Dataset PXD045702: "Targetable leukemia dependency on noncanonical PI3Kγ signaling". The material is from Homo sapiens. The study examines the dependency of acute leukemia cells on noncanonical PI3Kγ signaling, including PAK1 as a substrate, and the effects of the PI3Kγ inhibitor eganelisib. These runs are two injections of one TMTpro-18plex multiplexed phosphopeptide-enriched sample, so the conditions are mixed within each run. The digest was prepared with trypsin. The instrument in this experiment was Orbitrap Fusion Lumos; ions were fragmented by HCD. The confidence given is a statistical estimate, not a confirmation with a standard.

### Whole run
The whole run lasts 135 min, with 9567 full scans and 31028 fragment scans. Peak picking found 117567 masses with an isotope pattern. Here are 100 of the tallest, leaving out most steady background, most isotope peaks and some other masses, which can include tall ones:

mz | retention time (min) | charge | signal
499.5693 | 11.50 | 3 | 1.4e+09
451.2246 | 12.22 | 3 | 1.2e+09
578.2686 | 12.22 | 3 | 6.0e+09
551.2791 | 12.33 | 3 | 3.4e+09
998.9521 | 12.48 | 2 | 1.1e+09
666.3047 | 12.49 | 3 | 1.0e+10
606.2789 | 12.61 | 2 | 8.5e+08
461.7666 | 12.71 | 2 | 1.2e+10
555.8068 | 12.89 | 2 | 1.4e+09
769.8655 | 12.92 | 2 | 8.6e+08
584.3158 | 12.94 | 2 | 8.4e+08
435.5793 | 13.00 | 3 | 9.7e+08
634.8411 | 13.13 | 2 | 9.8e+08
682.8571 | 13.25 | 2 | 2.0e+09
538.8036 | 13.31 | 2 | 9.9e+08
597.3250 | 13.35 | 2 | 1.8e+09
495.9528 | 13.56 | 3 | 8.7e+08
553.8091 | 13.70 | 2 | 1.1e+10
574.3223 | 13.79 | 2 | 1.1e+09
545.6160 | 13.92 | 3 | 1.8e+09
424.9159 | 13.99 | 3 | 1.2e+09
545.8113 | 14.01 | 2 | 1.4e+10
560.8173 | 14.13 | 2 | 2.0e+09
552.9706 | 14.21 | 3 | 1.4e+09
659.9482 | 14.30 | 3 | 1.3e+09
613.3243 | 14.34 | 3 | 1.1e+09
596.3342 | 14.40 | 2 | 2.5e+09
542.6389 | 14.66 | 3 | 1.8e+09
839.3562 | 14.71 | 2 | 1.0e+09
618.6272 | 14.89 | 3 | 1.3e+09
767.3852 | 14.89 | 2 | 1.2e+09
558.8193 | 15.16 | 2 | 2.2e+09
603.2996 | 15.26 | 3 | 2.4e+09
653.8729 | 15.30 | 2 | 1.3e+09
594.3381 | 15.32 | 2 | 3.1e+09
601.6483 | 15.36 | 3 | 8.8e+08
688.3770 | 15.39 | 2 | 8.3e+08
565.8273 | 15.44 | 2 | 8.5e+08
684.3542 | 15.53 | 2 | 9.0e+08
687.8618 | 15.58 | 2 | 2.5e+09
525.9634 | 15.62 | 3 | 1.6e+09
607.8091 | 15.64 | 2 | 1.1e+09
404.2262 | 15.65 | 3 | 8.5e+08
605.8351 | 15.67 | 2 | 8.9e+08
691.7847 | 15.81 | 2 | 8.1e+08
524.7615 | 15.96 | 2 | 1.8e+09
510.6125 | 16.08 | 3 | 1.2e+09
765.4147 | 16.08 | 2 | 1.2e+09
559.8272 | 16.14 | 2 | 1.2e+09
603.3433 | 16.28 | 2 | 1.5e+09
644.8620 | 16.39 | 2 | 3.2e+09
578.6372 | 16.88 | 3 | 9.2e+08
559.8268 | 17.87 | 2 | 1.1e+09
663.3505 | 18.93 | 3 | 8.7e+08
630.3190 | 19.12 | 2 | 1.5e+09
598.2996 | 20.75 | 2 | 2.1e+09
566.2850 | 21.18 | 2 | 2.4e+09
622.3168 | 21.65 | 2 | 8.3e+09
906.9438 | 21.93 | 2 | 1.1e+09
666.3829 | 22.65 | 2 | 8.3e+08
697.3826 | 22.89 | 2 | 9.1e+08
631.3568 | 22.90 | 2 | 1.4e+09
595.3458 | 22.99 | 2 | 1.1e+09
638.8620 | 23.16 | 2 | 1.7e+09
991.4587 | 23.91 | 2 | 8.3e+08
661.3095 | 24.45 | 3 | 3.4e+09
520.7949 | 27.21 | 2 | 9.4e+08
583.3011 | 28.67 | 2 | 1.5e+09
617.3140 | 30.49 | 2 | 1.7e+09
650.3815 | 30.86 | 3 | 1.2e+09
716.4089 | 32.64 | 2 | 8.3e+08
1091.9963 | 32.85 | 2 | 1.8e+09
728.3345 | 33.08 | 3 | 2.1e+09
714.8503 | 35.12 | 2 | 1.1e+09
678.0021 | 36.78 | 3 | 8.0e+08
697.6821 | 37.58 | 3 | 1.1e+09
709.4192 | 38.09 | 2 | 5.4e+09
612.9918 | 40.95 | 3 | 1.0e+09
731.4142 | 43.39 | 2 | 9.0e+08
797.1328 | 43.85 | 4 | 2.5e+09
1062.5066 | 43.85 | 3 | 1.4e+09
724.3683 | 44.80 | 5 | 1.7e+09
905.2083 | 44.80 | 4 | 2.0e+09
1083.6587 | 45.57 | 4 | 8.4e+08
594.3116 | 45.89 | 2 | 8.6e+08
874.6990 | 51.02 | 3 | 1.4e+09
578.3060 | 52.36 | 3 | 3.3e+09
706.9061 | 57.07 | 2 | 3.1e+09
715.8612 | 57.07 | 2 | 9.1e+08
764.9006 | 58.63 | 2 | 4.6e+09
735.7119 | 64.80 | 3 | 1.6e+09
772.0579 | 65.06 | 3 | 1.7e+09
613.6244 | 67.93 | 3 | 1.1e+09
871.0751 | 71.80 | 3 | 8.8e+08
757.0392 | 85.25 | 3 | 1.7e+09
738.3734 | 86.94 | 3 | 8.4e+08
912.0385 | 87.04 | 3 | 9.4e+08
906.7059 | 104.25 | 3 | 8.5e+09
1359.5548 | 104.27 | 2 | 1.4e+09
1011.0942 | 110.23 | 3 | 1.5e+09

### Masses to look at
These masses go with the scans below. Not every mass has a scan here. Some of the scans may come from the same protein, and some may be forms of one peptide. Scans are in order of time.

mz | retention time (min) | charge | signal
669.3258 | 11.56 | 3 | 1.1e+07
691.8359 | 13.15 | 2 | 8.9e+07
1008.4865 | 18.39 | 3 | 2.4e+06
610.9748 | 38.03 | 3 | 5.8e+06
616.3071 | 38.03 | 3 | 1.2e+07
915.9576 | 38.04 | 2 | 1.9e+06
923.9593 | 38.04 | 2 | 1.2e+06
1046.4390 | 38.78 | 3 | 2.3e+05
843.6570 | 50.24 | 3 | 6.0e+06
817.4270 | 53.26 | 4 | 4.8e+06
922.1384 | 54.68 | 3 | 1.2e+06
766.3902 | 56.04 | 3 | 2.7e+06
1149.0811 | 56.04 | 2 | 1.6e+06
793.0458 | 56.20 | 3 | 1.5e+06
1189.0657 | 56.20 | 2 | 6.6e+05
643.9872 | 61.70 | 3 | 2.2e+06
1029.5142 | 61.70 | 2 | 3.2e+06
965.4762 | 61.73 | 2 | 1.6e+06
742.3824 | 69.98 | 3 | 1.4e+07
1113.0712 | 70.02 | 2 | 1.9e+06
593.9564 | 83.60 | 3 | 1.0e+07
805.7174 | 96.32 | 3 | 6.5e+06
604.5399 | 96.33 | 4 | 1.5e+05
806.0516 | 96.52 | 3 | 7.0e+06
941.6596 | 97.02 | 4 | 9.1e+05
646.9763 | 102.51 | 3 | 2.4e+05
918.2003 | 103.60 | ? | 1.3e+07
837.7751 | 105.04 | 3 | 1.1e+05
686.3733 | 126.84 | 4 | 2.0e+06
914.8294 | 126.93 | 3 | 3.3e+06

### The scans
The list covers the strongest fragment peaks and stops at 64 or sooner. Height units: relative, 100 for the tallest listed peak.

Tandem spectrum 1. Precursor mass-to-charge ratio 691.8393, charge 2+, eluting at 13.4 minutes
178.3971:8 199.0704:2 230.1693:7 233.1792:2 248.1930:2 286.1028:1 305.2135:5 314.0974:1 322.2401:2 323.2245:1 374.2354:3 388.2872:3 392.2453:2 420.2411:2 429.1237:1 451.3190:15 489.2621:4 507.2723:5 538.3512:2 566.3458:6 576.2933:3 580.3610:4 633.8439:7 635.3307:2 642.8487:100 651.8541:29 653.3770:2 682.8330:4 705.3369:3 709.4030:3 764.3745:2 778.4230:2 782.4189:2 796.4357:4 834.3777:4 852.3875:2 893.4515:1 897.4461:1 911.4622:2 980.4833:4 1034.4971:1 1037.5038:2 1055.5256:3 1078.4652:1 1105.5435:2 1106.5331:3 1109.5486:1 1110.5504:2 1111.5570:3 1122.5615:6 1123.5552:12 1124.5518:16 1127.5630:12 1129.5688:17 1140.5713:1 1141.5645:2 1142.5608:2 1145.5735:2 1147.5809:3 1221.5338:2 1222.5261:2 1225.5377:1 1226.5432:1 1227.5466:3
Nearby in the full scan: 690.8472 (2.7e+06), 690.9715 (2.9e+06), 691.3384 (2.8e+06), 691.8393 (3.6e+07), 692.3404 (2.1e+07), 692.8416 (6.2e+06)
Candidate peptides: no peptide assigned

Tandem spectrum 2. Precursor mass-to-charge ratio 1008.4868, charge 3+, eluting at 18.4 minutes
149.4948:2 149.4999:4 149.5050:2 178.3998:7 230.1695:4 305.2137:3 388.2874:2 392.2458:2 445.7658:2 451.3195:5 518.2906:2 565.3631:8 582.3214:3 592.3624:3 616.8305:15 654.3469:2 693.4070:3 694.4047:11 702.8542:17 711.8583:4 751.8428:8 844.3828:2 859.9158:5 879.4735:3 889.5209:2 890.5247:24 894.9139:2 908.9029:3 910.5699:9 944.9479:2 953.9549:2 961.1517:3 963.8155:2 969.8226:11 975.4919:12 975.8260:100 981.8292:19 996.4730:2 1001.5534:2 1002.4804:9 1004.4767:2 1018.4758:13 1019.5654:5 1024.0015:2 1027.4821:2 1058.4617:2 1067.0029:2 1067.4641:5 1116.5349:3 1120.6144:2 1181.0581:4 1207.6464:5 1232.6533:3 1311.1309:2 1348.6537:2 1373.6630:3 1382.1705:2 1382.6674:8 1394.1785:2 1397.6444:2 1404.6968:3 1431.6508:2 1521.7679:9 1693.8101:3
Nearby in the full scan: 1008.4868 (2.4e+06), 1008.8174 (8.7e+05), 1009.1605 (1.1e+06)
Candidate peptides:
1. (tmtpro)-STVTGERQS(ph)GDGQESTEPVENK(tmtpro) [very high]
Identified fragments:
- 305.21: tag ion
- 392.25: b1
- 445.77: y5++
- 451.32: y1
- 518.29: b7++
- 565.36: y2
- 582.32: b8++
- 592.36: b3
- 616.83: b9-H3PO4++
- 693.41: b4
- 694.40: y3
- 702.85: b11-H3PO4++
- 751.84: b11++
- 844.38: b13++
- 859.92: b14-H3PO4++
- 879.47: b6
- 890.52: y5
- 908.90: b14++
- 953.95: b16-H3PO4++
- 975.83: precursor-H3PO4+++
- 1001.55: y6-H2O
- 1002.48: precursor-H2O+++
- 1018.48: b17-H3PO4++
- 1019.57: y6
- 1024.00: y16-H3PO4++
- 1058.46: b17-H2O++
- 1067.00: b18-H3PO4++
- 1067.46: b17++
- 1116.53: b19-H3PO4++
- 1120.61: y7
- 1181.06: b20-H3PO4++
- 1207.65: y8
- 1232.65: b9-H3PO4
- 1404.70: b11-H3PO4
- 1521.77: y11
- 1693.81: y13

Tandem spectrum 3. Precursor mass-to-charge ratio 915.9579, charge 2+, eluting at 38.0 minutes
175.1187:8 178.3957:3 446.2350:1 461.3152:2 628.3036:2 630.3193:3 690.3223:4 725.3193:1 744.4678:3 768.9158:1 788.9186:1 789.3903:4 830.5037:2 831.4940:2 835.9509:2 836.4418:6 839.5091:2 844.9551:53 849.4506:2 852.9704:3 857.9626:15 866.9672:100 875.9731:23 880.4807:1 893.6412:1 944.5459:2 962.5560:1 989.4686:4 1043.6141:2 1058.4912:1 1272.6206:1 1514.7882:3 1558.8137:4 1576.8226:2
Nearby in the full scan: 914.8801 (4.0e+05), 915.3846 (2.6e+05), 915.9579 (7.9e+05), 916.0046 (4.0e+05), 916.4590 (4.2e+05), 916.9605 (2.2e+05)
Candidate peptides:
1. (tmtpro)-RLTS(ph)AEVPMATDR [high]
2. (tmtpro)-RLT(ph)SAEVPMATDR [very low]
Identified fragments (best match):
- 175.12: y1
- 461.32: b1
- 690.32: y6
- 744.47: b4-H3PO4
- 789.39: y7
- 866.97: precursor-H3PO4++
- 944.55: b6-H3PO4
- 989.47: y9
- 1043.61: b7-H3PO4
- 1058.49: y10-H3PO4
- 1272.62: y12-H3PO4
- 1558.81: b12-H3PO4

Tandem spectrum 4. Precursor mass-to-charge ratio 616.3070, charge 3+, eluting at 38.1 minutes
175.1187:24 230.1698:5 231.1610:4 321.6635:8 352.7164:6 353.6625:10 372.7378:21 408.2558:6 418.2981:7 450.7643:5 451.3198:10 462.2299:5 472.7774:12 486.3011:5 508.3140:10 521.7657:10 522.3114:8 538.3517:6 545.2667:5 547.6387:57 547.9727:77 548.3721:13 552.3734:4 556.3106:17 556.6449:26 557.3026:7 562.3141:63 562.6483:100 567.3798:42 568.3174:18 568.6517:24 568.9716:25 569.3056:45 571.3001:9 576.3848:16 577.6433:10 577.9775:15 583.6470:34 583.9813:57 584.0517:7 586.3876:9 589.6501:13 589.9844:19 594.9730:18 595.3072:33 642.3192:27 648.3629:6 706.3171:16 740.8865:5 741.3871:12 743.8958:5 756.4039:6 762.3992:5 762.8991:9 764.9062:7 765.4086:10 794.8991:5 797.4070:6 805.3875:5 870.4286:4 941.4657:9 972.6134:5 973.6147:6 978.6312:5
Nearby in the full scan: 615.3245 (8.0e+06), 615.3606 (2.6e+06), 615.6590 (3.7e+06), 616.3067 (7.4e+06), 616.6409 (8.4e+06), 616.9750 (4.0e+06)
Relative to scan 3, the neutral mass is about 16.00 Da heavier. Recurring here: scan 3's y1. Shifted by that mass: scan 3's y6 to 706.32, y7 to 805.39.
Candidate peptides:
1. (tmtpro)-RLTS(ph)AEVPM(ox)ATDR [high]
2. (tmtpro)-RLT(ph)SAEVPM(ox)ATDR [very low]
Identified fragments (best match):
- 175.12: y1
- 231.16: b1++
- 321.66: y6-CH4SO++
- 353.66: y6++
- 372.74: b4-H3PO4++
- 408.26: b5-H3PO4++
- 462.23: y4
- 472.78: b6-H3PO4++
- 521.77: b6++
- 522.31: b7-H3PO4++
- 545.27: y5-CH4SO
- 571.30: b7++
- 583.65: precursor-H3PO4+++
- 583.98: precursor-H3PO4+++ M+1
- 594.97: precursor-CH4SO+++
- 595.31: precursor-CH4SO+++ M+1
- 642.32: y6-CH4SO
- 706.32: y6
- 741.39: y7-CH4SO
- 805.39: y7
- 870.43: y8-CH4SO
- 941.47: y9-CH4SO

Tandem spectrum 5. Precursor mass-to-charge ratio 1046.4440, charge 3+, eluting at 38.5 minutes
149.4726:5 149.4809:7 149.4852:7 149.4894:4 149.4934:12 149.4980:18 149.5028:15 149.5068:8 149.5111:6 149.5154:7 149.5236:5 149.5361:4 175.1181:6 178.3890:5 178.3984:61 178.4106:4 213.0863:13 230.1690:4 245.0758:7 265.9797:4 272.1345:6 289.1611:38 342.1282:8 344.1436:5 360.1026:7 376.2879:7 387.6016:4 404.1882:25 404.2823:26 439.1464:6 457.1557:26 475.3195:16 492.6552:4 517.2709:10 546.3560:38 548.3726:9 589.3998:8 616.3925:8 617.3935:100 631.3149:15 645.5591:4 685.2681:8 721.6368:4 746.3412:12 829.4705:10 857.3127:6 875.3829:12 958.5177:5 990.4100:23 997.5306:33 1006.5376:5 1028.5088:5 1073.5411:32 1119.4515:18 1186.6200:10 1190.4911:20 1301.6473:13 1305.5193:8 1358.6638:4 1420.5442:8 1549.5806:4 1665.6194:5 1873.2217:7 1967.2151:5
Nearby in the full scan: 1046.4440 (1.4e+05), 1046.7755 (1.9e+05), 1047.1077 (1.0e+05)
Candidate peptides:
1. (tmtpro)-VAAAPDEDLDGDDEDDAEDEN(deam)NIDNR [very high]
Identified fragments:
- 175.12: y1
- 213.09: PD internal
- 245.08: DE internal
- 272.13: y2-NH3
- 289.16: y2
- 342.13: PDE internal
- 344.14: DLD internal
- 360.10: DED internal
- 376.29: a1
- 404.19: y3
- 404.28: b1
- 457.16: PDED internal
- 475.32: b2
- 517.27: y4
- 546.36: b3
- 589.40: a4
- 617.39: b4
- 631.31: y5
- 685.27: PDEDLD internal
- 746.34: y6
- 829.47: b6
- 875.38: y7
- 958.52: b7
- 990.41: y8
- 1073.54: b8
- 1119.45: y9
- 1186.62: b9
- 1190.49: y10
- 1301.65: b10
- 1305.52: y11
- 1358.66: b11
- 1420.54: y12
- 1549.58: y13

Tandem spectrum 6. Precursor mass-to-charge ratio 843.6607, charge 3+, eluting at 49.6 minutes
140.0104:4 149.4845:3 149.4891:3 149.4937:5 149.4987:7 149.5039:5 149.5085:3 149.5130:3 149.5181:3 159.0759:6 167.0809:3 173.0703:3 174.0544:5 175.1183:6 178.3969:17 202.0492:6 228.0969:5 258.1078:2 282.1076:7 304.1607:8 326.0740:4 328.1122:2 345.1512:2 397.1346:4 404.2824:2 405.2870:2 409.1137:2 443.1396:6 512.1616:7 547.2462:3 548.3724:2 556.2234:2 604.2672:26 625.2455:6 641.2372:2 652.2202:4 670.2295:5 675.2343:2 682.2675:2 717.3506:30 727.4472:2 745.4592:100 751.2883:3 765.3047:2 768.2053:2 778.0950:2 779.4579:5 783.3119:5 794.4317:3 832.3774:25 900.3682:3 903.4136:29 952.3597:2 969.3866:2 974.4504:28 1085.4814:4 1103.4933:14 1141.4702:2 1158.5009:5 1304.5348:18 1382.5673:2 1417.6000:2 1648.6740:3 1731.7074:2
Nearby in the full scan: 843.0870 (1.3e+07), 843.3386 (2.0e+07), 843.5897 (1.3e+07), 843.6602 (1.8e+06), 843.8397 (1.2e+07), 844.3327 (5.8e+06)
Candidate peptides: not identified

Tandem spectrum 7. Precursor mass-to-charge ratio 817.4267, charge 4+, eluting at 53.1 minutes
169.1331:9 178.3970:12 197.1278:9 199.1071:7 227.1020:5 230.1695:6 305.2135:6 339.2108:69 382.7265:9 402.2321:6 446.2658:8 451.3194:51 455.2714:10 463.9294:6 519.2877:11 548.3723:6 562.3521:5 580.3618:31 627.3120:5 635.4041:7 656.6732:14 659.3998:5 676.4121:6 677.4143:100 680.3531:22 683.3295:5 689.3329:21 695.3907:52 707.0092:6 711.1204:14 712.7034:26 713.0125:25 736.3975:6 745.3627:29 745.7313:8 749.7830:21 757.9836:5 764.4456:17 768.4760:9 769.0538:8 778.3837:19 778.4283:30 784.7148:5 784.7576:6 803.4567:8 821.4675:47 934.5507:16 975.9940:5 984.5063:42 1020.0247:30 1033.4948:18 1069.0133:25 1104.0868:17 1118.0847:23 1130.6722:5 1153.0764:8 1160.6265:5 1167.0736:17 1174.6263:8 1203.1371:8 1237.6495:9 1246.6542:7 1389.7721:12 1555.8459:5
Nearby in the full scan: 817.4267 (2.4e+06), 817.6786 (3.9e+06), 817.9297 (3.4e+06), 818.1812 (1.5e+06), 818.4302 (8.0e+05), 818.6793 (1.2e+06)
Candidate peptides:
1. (tmtpro)-RLEQTSVRDPS(ph)PEADAPVLGSPEK(tmtpro) [very high]
Identified fragments:
- 169.13: PV-CO internal
- 197.13: PV internal
- 199.11: PE-CO internal
- 227.10: PE internal
- 305.21: tag ion
- 339.21: y3++
- 382.73: y4++
- 402.23: y5-H2O++
- 451.32: y1
- 463.93: b9+++
- 562.35: y2-H2O
- 580.36: y2
- 627.31: b13+++
- 659.40: y3-H2O
- 677.41: y3
- 689.33: b15+++
- 695.39: b9++
- 713.01: b16+++
- 745.36: b17+++
- 764.45: y4
- 778.38: b18+++
- 778.43: b11-H3PO4++
- 803.46: y5-H2O
- 821.47: y5
- 934.55: y6
- 984.51: b15-H3PO4++
- 1020.02: b16-H3PO4++
- 1033.49: b15++
- 1069.01: b16++
- 1118.08: b18-H3PO4++
- 1130.67: y8
- 1167.07: b18++
- 1174.63: b19-H3PO4++
- 1203.14: b20-H3PO4++
- 1246.65: b21-H3PO4++
- 1389.77: b9
- 1555.85: b11-H3PO4

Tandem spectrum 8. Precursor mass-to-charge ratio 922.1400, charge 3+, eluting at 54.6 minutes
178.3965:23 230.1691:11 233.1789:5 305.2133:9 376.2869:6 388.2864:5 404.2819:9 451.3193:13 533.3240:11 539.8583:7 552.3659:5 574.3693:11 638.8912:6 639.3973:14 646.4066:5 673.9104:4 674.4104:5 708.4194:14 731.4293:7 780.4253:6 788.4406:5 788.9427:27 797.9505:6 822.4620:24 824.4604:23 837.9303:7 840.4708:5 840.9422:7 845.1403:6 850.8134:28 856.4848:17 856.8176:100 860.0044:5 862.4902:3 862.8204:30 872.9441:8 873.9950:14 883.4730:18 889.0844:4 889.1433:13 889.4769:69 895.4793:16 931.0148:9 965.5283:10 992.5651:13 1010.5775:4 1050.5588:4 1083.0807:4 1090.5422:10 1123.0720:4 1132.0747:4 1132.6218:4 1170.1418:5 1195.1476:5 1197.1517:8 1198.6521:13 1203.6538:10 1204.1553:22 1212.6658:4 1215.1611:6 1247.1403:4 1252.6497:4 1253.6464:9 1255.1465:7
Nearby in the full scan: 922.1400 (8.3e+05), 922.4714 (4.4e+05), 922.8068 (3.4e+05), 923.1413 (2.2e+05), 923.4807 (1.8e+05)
Candidate peptides:
1. (tmtpro)-VELK(tmtpro)S(ph)EANDAVNS(ph)STK(tmtpro) [high]
Identified fragments:
- 305.21: tag ion
- 376.29: a1
- 404.28: b1
- 451.32: y1
- 533.32: b2
- 539.86: b4++
- 552.37: y2
- 574.37: b5-H3PO4++
- 638.89: b6-H3PO4++
- 639.40: y3
- 646.41: b3
- 674.41: b7-H3PO4++
- 708.42: y4-H3PO4
- 731.43: b8-H3PO4++
- 780.43: b8++
- 788.94: b9-H3PO4++
- 822.46: y5-H3PO4
- 824.46: b10-H3PO4++
- 837.93: b9++
- 874.00: b11-H3PO4++
- 889.48: precursor-H3PO4+++
- 931.01: b12-H3PO4++
- 992.57: y7-H3PO4
- 1090.54: y7
- 1132.07: y15-H3PO4++

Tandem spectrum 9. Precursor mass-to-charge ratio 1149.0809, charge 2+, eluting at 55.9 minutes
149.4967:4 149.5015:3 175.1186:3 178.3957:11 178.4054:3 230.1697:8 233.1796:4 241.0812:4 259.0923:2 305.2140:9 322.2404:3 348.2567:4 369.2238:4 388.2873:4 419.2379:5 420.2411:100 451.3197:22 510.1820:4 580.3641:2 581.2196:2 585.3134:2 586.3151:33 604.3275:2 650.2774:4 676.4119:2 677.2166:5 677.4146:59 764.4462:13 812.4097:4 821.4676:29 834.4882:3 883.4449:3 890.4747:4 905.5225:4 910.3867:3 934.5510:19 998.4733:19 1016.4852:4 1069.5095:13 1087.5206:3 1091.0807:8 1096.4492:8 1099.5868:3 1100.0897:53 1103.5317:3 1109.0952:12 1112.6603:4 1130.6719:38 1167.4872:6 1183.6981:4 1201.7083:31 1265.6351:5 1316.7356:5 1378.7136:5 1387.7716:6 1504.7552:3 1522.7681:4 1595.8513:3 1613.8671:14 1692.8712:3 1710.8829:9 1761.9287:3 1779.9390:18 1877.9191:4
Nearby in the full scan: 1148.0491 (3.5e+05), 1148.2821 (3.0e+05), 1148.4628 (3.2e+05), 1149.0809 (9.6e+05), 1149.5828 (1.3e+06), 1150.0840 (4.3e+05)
Compared with scan 7, the neutral mass is about 969.53 Da lighter. Shared peaks include scan 7's y1, y2, y3, y4, y5, y6 and y8. Moved by the same mass: that scan's b9 to 420.24 (b1 here).
Candidate peptides:
1. (tmtpro)-DPS(ph)PEADAPVLGSPEK(tmtpro) [very high]
Identified fragments:
- 305.21: tag ion
- 420.24: b1
- 451.32: y1
- 580.36: y2
- 586.32: b3-H3PO4
- 677.22: PS(ph)PEAD internal
- 677.41: y3
- 764.45: y4
- 812.41: b5-H3PO4
- 821.47: y5
- 883.44: b6-H3PO4
- 890.47: y15-H3PO4++
- 910.39: b5
- 934.55: y6
- 998.47: b7-H3PO4
- 1069.51: b8-H3PO4
- 1096.45: b7
- 1100.09: precursor-H3PO4++
- 1112.66: y8-H2O
- 1130.67: y8
- 1167.49: b8
- 1183.70: y9-H2O
- 1201.71: y9
- 1265.64: b10-H3PO4
- 1316.74: y10
- 1378.71: b11-H3PO4
- 1387.77: y11
- 1522.77: b13-H3PO4
- 1595.85: y13-H2O
- 1613.87: y13
- 1779.94: y15-H3PO4
- 1877.92: y15

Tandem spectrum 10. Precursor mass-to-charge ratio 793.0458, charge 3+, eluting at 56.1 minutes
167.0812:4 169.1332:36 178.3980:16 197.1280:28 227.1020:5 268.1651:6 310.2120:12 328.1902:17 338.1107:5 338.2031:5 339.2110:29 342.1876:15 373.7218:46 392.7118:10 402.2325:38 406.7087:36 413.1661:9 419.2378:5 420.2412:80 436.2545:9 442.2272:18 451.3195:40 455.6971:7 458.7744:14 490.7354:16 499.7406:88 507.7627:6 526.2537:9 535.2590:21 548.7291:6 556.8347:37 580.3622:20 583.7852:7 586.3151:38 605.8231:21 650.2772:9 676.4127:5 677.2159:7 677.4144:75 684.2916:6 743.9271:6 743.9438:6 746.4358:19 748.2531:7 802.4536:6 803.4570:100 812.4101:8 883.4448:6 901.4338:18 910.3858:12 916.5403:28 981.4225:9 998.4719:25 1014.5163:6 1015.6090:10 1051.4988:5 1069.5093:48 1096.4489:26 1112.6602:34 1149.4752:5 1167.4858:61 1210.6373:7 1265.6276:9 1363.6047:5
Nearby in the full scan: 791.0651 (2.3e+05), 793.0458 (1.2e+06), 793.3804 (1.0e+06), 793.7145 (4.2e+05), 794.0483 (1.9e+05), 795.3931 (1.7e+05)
Against scan 9, this peptide measures about 79.97 Da heavier. Recurring here: scan 9's b1, b5, b7, b8, y1, y2 and y3. Shifted by that mass: that scan's y5 to 901.43, y6 to 1014.52, y8 to 1210.64.
Candidate peptides:
1. (tmtpro)-DPS(ph)PEADAPVLGS(ph)PEK(tmtpro) [very high]
Identified fragments:
- 169.13: PV-CO internal
- 197.13: PV internal
- 227.10: PE internal
- 268.17: APV internal
- 310.21: PVL internal
- 338.11: LGS(ph) internal
- 339.21: y3++
- 373.72: y4-H3PO4++
- 402.23: y5-H3PO4++
- 413.17: PEAD internal
- 420.24: b1
- 451.32: y1
- 458.77: y6-H3PO4++
- 507.76: y6++
- 556.83: y8-H3PO4++
- 580.36: y2
- 586.32: b3-H3PO4
- 605.82: y8++
- 677.22: PS(ph)PEAD internal
- 677.41: y3
- 684.29: b3
- 746.44: y4-H3PO4
- 803.46: y5-H3PO4
- 812.41: b5-H3PO4
- 883.44: b6-H3PO4
- 901.43: y5
- 910.39: b5
- 916.54: y6-H3PO4
- 981.42: b6
- 998.47: b7-H3PO4
- 1014.52: y6
- 1015.61: y7-H3PO4
- 1069.51: b8-H3PO4
- 1096.45: b7
- 1112.66: y8-H3PO4
- 1149.48: b8-H2O
- 1167.49: b8
- 1210.64: y8
- 1265.63: b10-H3PO4
- 1363.60: b10

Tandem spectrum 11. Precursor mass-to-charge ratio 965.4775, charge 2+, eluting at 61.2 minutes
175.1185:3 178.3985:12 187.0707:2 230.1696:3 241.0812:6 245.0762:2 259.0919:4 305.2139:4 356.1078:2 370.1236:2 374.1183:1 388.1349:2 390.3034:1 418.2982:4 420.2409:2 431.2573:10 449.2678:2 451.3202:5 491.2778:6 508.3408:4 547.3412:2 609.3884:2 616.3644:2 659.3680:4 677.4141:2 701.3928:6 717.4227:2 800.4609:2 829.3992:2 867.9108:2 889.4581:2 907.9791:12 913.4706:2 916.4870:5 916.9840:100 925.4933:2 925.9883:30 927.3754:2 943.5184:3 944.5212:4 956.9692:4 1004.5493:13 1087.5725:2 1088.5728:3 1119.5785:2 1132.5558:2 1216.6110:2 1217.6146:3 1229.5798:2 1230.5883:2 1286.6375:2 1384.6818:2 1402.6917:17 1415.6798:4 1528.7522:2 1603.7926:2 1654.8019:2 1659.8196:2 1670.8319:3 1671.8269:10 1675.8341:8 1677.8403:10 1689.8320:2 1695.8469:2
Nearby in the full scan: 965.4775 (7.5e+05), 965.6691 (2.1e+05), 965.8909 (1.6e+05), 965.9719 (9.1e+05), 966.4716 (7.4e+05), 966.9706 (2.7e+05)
Candidate peptides:
1. (tmtpro)-LES(ph)EGSPETLTNLR [high]
2. (tmtpro)-LESEGS(ph)PETLTNLR [very low]
Identified fragments (best match):
- 175.12: y1
- 305.21: tag ion
- 390.30: a1
- 418.30: b1
- 547.34: b2
- 616.36: b3-H3PO4
- 717.42: y6
- 889.46: b6-H3PO4
- 916.49: precursor-H3PO4++
- 943.52: y8
- 944.52: y8 M+1
- 956.97: precursor-NH3++
- 1087.57: y10
- 1216.61: y11

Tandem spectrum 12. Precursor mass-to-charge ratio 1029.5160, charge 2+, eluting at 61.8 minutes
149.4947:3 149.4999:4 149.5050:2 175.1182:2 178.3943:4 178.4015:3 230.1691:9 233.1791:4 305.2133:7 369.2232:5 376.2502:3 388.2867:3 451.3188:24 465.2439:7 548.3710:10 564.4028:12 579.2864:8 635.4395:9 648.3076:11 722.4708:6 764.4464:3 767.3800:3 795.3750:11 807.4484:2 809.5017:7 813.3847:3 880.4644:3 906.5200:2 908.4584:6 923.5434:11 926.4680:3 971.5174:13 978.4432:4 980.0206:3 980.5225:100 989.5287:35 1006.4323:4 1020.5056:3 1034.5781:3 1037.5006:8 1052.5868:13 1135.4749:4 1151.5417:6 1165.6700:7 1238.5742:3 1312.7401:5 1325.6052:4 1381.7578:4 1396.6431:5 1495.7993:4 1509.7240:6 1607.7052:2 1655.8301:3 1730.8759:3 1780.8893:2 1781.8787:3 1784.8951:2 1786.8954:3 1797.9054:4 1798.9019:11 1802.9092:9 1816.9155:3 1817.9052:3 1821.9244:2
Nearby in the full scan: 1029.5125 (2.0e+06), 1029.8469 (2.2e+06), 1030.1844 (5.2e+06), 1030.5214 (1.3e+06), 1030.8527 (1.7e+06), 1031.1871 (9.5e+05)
Candidate peptides:
1. (tmtpro)-C(cam)NS(ph)FIENSSALK(tmtpro) [very high]
Identified fragments:
- 305.21: tag ion
- 451.32: y1
- 465.24: b1
- 564.40: y2
- 579.29: b2
- 635.44: y3
- 648.31: b3-H3PO4
- 722.47: y4
- 795.38: b4-H3PO4
- 809.50: y5
- 906.52: y6-NH3
- 908.46: b5-H3PO4
- 923.54: y6
- 978.44: a5
- 980.52: precursor-H3PO4++
- 1006.43: b5
- 1020.51: precursor-H2O++
- 1034.58: y7-H2O
- 1037.50: b6-H3PO4
- 1052.59: y7
- 1135.47: b6
- 1151.54: b7-H3PO4
- 1165.67: y8
- 1238.57: b8-H3PO4
- 1312.74: y9
- 1325.61: b9-H3PO4
- 1381.76: y10-H3PO4
- 1396.64: b10-H3PO4
- 1495.80: y11-H3PO4
- 1509.72: b11-H3PO4
- 1607.71: b11

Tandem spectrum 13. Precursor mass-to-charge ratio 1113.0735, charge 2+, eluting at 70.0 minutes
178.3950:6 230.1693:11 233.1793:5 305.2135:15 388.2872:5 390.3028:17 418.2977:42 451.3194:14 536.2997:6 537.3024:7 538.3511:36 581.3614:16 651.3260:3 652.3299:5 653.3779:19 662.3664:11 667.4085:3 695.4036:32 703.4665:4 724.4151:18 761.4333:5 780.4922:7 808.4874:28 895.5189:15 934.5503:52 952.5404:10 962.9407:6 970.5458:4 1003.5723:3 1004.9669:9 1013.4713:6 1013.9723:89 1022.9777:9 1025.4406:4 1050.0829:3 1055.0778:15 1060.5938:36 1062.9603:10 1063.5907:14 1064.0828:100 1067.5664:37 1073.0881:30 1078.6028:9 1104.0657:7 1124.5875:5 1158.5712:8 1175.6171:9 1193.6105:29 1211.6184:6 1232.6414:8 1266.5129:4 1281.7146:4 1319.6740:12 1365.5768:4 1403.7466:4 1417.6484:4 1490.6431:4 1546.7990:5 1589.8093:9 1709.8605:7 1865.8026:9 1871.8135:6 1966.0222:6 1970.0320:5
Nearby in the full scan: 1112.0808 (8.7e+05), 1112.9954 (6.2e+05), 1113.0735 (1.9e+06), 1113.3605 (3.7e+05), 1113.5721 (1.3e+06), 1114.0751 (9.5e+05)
Candidate peptides:
1. (tmtpro)-IYNISGN(deam)GS(ph)PLADSK(tmtpro) [high]
Identified fragments:
- 305.21: tag ion
- 390.30: a1
- 418.30: b1
- 451.32: y1
- 538.35: y2
- 581.36: b2
- 653.38: y3
- 667.41: a3
- 695.40: b3
- 724.42: y4
- 780.49: a4
- 808.49: b4
- 895.52: b5
- 934.55: y6
- 952.54: b6
- 1003.57: y7-H3PO4
- 1060.59: y8-H3PO4
- 1064.08: precursor-H3PO4++
- 1067.57: b7
- 1104.07: precursor-H2O++
- 1124.59: b8
- 1158.57: y8
- 1175.62: y9-H3PO4
- 1193.61: b9-H3PO4
- 1232.64: y10-H3PO4
- 1319.67: y11-H3PO4
- 1403.75: b11-H3PO4
- 1417.65: y11
- 1546.80: y13-H3PO4
- 1589.81: b13-H3PO4
- 1709.86: y14-H3PO4

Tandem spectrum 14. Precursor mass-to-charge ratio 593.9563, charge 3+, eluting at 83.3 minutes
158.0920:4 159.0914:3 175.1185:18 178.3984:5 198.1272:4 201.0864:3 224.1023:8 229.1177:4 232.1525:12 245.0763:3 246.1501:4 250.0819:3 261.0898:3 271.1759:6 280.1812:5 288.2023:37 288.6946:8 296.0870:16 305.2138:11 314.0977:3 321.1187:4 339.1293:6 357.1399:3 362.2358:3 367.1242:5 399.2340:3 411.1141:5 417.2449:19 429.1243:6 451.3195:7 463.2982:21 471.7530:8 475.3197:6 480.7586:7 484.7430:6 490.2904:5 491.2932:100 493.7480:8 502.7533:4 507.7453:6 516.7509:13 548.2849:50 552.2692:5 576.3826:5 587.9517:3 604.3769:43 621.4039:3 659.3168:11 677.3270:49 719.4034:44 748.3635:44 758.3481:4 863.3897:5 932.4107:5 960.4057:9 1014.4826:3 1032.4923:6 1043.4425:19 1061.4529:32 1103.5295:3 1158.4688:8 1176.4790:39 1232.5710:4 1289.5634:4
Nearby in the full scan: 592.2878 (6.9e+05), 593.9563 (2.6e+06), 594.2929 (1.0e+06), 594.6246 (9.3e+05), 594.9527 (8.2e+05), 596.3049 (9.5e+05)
Candidate peptides:
1. (tmtpro)-WLDES(-h2o)DAEMELR [high]
Identified fragments:
- 158.09: y1-NH3
- 159.09: immonium W
- 175.12: y1
- 201.09: AE internal
- 229.12: LD internal
- 245.08: DE internal
- 261.09: EM internal
- 271.18: y2-NH3
- 288.20: y2
- 296.09: DES(-h2o)-H2O internal
- 305.21: tag ion
- 314.10: DES(-h2o) internal
- 399.23: y3-H2O
- 417.24: y3
- 429.12: DES(-h2o)D internal
- 463.30: a1
- 491.29: b1
- 548.28: y4
- 576.38: a2
- 587.95: precursor-H2O+++
- 604.38: b2
- 659.32: y5-H2O
- 677.33: y5
- 719.40: b3
- 748.36: y6
- 863.39: y7
- 932.41: y8
- 1014.48: b6-H2O
- 1032.49: b6
- 1043.44: y9-H2O
- 1061.45: y9
- 1103.53: b7
- 1158.47: y10-H2O
- 1176.48: y10
- 1232.57: b8
- 1289.56: y11

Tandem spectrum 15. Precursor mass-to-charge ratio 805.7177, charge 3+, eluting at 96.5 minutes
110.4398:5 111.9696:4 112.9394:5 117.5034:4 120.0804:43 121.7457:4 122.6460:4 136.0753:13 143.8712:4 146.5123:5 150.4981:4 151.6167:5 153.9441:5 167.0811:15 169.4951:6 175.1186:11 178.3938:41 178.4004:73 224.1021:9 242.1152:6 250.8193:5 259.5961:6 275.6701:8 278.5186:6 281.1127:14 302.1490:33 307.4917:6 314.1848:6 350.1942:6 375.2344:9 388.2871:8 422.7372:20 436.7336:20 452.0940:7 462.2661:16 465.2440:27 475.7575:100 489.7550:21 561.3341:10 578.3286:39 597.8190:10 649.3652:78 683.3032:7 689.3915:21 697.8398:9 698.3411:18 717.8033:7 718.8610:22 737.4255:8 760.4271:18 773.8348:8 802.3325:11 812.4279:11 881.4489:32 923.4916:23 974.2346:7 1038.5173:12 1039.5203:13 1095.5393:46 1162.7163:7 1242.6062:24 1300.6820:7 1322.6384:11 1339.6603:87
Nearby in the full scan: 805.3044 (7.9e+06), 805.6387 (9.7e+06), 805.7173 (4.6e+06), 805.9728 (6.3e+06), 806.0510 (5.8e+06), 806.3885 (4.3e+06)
Candidate peptides:
1. (tmtpro)-C(cam)IAYS(ph)PPFGDYAQVSSLR [very high]
Identified fragments:
- 120.08: immonium F
- 136.08: immonium Y
- 175.12: y1
- 302.15: PFG internal
- 375.23: y3
- 462.27: y4
- 465.24: b1
- 561.33: y5
- 578.33: b2
- 649.37: b3
- 689.39: y6
- 718.86: y13++
- 760.43: y7
- 812.43: b4
- 881.45: b5-H3PO4
- 923.49: y8
- 1038.52: y9
- 1039.52: y9 M+1
- 1095.54: y10
- 1242.61: y11
- 1322.64: y12-NH3
- 1339.66: y12

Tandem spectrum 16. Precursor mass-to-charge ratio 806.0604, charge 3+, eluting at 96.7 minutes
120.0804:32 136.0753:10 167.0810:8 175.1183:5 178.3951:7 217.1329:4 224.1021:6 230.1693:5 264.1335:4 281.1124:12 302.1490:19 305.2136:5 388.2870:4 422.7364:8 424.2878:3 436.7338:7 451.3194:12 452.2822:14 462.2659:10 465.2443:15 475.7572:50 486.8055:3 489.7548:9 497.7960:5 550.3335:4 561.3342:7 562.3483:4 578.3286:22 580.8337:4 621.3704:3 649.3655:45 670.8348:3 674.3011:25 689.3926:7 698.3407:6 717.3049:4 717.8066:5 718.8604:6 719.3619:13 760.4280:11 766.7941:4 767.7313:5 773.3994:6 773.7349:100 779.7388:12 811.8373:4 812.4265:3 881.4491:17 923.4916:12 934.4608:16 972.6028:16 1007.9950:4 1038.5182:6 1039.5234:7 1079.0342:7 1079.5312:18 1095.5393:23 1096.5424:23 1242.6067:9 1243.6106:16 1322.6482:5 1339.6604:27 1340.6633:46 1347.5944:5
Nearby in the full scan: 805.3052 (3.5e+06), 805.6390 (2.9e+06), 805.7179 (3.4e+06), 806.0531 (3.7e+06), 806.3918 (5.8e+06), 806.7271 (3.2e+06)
Candidate peptides:
1. (tmtpro)-C(cam)IAYS(ph)PPFGDYAQVSSLR at M+1 [high]
Identified fragments:
- 120.08: immonium F
- 136.08: immonium Y
- 175.12: y1
- 302.15: PFG internal
- 305.21: tag ion
- 462.27: y4
- 465.24: b1
- 550.33: a2
- 561.33: y5
- 578.33: b2
- 621.37: a3
- 649.37: b3
- 689.39: y6
- 718.86: y13++
- 719.36: y13++ M+1
- 760.43: y7
- 812.43: b4
- 881.45: b5-H3PO4
- 923.49: y8
- 1038.52: y9
- 1039.52: y9 M+1
- 1095.54: y10
- 1096.54: y10 M+1
- 1242.61: y11
- 1243.61: y11 M+1
- 1339.66: y12
- 1340.66: y12 M+1

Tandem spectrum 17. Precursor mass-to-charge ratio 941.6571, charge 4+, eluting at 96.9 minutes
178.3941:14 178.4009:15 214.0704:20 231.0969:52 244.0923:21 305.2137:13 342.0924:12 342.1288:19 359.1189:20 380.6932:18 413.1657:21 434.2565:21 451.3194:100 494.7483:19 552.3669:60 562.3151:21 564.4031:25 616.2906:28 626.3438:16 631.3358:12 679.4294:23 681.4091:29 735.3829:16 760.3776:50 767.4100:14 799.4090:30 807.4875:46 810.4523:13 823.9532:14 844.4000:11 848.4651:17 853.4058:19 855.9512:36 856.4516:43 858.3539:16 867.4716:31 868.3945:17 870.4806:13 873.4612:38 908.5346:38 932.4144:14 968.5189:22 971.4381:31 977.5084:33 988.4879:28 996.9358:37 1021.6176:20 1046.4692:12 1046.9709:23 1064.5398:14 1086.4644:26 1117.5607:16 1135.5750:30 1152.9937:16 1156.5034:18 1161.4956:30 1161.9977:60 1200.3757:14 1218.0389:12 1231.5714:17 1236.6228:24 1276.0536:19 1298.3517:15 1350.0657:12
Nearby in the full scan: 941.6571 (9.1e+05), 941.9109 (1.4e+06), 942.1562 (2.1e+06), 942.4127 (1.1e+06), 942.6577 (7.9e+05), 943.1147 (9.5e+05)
Candidate peptides: unknown

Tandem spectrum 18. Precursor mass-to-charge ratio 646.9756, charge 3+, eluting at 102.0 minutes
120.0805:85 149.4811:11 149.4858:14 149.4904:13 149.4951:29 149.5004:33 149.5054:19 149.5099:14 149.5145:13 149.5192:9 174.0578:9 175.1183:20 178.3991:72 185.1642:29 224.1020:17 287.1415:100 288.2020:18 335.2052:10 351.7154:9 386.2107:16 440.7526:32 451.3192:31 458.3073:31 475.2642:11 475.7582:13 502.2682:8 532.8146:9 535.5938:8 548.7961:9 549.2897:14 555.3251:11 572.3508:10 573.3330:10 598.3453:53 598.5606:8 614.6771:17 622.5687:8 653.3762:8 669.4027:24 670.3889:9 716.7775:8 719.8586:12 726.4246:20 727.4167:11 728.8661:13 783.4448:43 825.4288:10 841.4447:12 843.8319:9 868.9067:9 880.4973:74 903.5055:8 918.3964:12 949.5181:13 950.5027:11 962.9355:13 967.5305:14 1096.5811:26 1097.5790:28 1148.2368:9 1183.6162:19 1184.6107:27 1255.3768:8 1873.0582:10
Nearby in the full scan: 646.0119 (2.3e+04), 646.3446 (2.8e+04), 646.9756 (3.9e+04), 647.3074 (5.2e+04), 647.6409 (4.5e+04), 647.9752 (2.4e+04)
Candidate peptides:
1. (ac)-MLVGSQSFS(ph)PGGPNGIIR [high]
Identified fragments:
- 120.08: immonium F
- 174.06: b1
- 175.12: y1
- 287.14: b2
- 288.20: y2
- 335.21: y6++
- 386.21: b3
- 440.75: y9++
- 458.31: y4
- 475.26: y10-H3PO4++
- 548.80: y11-H3PO4++
- 555.33: y5-NH3
- 572.35: y5
- 669.40: y6
- 726.42: y7
- 783.44: y8
- 880.50: y9
- 949.52: y10-H3PO4
- 1096.58: y11-H3PO4
- 1097.58: y11-H3PO4 M+1
- 1183.62: y12-H3PO4
- 1184.61: y12-H3PO4 M+1

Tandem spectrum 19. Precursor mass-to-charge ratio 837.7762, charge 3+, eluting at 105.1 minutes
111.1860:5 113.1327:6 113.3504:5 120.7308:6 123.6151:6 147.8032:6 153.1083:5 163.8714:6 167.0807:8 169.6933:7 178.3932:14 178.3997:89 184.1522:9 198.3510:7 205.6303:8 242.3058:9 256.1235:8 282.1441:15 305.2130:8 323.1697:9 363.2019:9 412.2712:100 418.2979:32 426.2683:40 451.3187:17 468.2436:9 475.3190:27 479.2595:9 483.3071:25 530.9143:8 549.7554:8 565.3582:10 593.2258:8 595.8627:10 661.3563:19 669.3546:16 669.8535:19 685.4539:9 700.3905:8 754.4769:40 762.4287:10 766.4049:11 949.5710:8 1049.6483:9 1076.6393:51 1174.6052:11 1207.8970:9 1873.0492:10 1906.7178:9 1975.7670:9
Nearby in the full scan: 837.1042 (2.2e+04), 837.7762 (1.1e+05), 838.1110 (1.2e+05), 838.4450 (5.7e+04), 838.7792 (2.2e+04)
Candidate peptides: unknown

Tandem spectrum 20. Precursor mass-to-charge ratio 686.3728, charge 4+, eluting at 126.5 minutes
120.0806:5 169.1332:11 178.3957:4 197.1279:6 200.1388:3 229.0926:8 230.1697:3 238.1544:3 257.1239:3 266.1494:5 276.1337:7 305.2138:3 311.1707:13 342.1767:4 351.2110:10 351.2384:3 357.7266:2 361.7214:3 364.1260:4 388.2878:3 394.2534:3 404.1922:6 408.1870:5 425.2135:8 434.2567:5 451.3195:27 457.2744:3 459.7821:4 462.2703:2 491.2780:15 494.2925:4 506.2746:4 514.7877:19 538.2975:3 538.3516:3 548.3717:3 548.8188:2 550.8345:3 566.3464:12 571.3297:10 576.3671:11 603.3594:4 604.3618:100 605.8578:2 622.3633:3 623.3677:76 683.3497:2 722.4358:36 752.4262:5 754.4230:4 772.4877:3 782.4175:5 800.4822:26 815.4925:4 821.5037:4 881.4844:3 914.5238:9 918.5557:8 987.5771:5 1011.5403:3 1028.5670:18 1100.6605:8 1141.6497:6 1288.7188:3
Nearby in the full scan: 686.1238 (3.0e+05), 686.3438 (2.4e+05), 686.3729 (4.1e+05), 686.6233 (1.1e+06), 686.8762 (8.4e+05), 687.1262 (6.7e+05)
Candidate peptides:
1. (tmtpro)-EGLPVNNIFQQIS(ph)PVVGDK(tmtpro) [very high]
Identified fragments:
- 120.08: immonium F
- 169.13: PV-CO internal
- 197.13: PV internal
- 229.09: NN internal
- 257.12: QQ internal
- 276.13: FQ internal
- 305.21: tag ion
- 311.17: PVN internal
- 342.18: NNI internal
- 361.72: y4++
- 364.13: S(ph)PV internal
- 404.19: FQQ internal
- 425.21: PVNN internal
- 434.26: b1
- 451.32: y1
- 459.78: y6++
- 491.28: b2
- 494.29: y7-H3PO4++
- 538.30: PVNNI internal
- 550.83: y8-H3PO4++
- 566.35: y2
- 576.37: a3
- 604.36: b3
- 623.37: y3
- 722.44: y4
- 752.43: y11-H3PO4++
- 772.49: a5
- 800.48: b5
- 821.50: y5
- 914.52: b6
- 918.56: y6
- 987.58: y7-H3PO4
- 1011.54: b7-NH3
- 1028.57: b7
- 1100.66: y8-H3PO4
- 1141.65: b8
- 1288.72: b9

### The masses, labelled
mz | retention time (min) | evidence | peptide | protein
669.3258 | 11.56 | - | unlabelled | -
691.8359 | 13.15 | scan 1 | unlabelled | -
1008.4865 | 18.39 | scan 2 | (tmtpro)-STVTGERQS(ph)GDGQESTEPVENK(tmtpro) | CASC3
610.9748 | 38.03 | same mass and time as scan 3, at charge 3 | (tmtpro)-RLTS(ph)AEVPMATDR (site uncertain) | RIPOR2
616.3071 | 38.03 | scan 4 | (tmtpro)-RLTS(ph)AEVPM(ox)ATDR (site uncertain) | RIPOR2
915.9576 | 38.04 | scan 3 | (tmtpro)-RLTS(ph)AEVPMATDR (site uncertain) | RIPOR2
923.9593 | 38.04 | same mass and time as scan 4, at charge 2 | (tmtpro)-RLTS(ph)AEVPM(ox)ATDR (site uncertain) | RIPOR2
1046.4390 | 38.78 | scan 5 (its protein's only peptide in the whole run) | (tmtpro)-VAAAPDEDLDGDDEDDAEDEN(deam)NIDNR | GON7 (rests on one peptide)
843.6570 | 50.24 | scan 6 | unlabelled | -
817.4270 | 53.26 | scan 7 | (tmtpro)-RLEQTSVRDPS(ph)PEADAPVLGSPEK(tmtpro) | CASC3
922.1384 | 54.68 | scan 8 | (tmtpro)-VELK(tmtpro)S(ph)EANDAVNS(ph)STK(tmtpro) | CASC3
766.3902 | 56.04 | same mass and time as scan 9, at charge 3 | (tmtpro)-DPS(ph)PEADAPVLGSPEK(tmtpro) | CASC3
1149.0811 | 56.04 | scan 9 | (tmtpro)-DPS(ph)PEADAPVLGSPEK(tmtpro) | CASC3
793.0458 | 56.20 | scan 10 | (tmtpro)-DPS(ph)PEADAPVLGS(ph)PEK(tmtpro) | CASC3
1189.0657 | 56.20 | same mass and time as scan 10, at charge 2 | (tmtpro)-DPS(ph)PEADAPVLGS(ph)PEK(tmtpro) | CASC3
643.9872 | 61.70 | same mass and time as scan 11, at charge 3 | (tmtpro)-LES(ph)EGSPETLTNLR (site uncertain) | HACD3
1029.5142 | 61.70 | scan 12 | (tmtpro)-C(cam)NS(ph)FIENSSALK(tmtpro) | RIPOR2
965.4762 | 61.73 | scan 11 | (tmtpro)-LES(ph)EGSPETLTNLR (site uncertain) | HACD3
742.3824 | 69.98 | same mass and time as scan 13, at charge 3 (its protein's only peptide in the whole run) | (tmtpro)-IYNISGN(deam)GS(ph)PLADSK(tmtpro) | CDCA8 (rests on one peptide)
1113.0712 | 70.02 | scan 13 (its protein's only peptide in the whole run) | (tmtpro)-IYNISGN(deam)GS(ph)PLADSK(tmtpro) | CDCA8 (rests on one peptide)
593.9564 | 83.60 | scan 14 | (tmtpro)-WLDES(-h2o)DAEMELR | HACD3
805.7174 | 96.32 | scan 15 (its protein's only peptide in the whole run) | (tmtpro)-C(cam)IAYS(ph)PPFGDYAQVSSLR | RAVER2 (rests on one peptide)
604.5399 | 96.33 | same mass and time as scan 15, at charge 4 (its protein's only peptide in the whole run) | (tmtpro)-C(cam)IAYS(ph)PPFGDYAQVSSLR | RAVER2 (rests on one peptide)
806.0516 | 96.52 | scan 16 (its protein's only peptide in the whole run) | (tmtpro)-C(cam)IAYS(ph)PPFGDYAQVSSLR at M+1 | RAVER2 (rests on one peptide)
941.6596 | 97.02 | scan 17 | unlabelled | -
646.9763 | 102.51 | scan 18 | (ac)-MLVGSQSFS(ph)PGGPNGIIR | RIPOR2
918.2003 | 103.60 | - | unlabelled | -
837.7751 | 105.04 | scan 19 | unlabelled | -
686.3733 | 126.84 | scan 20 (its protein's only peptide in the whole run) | (tmtpro)-EGLPVNNIFQQIS(ph)PVVGDK(tmtpro) | MED16 (rests on one peptide)
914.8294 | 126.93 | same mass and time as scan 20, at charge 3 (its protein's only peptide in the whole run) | (tmtpro)-EGLPVNNIFQQIS(ph)PVVGDK(tmtpro) | MED16 (rests on one peptide)

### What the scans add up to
- Scans 2, 7, 8, 9 and 10: 4 peptides of Protein CASC3 (CASC3, O15234). These scans cover residues 113-128, 140-161 and 353-376 of its 703 residues.
- Scans 3, 4, 12 and 18: 3 peptides of Rho family-interacting cell polarization regulator 2 (RIPOR2, Q9Y4F9). These scans cover residues 1-18, 35-46 and 570-582 of its 1068 residues.
- Scans 11 and 14: 2 peptides of Very-long-chain (3R)-3-hydroxyacyl-CoA dehydratase 3 (HACD3, Q9P035). These scans cover residues 110-121 and 133-146 of its 362 residues.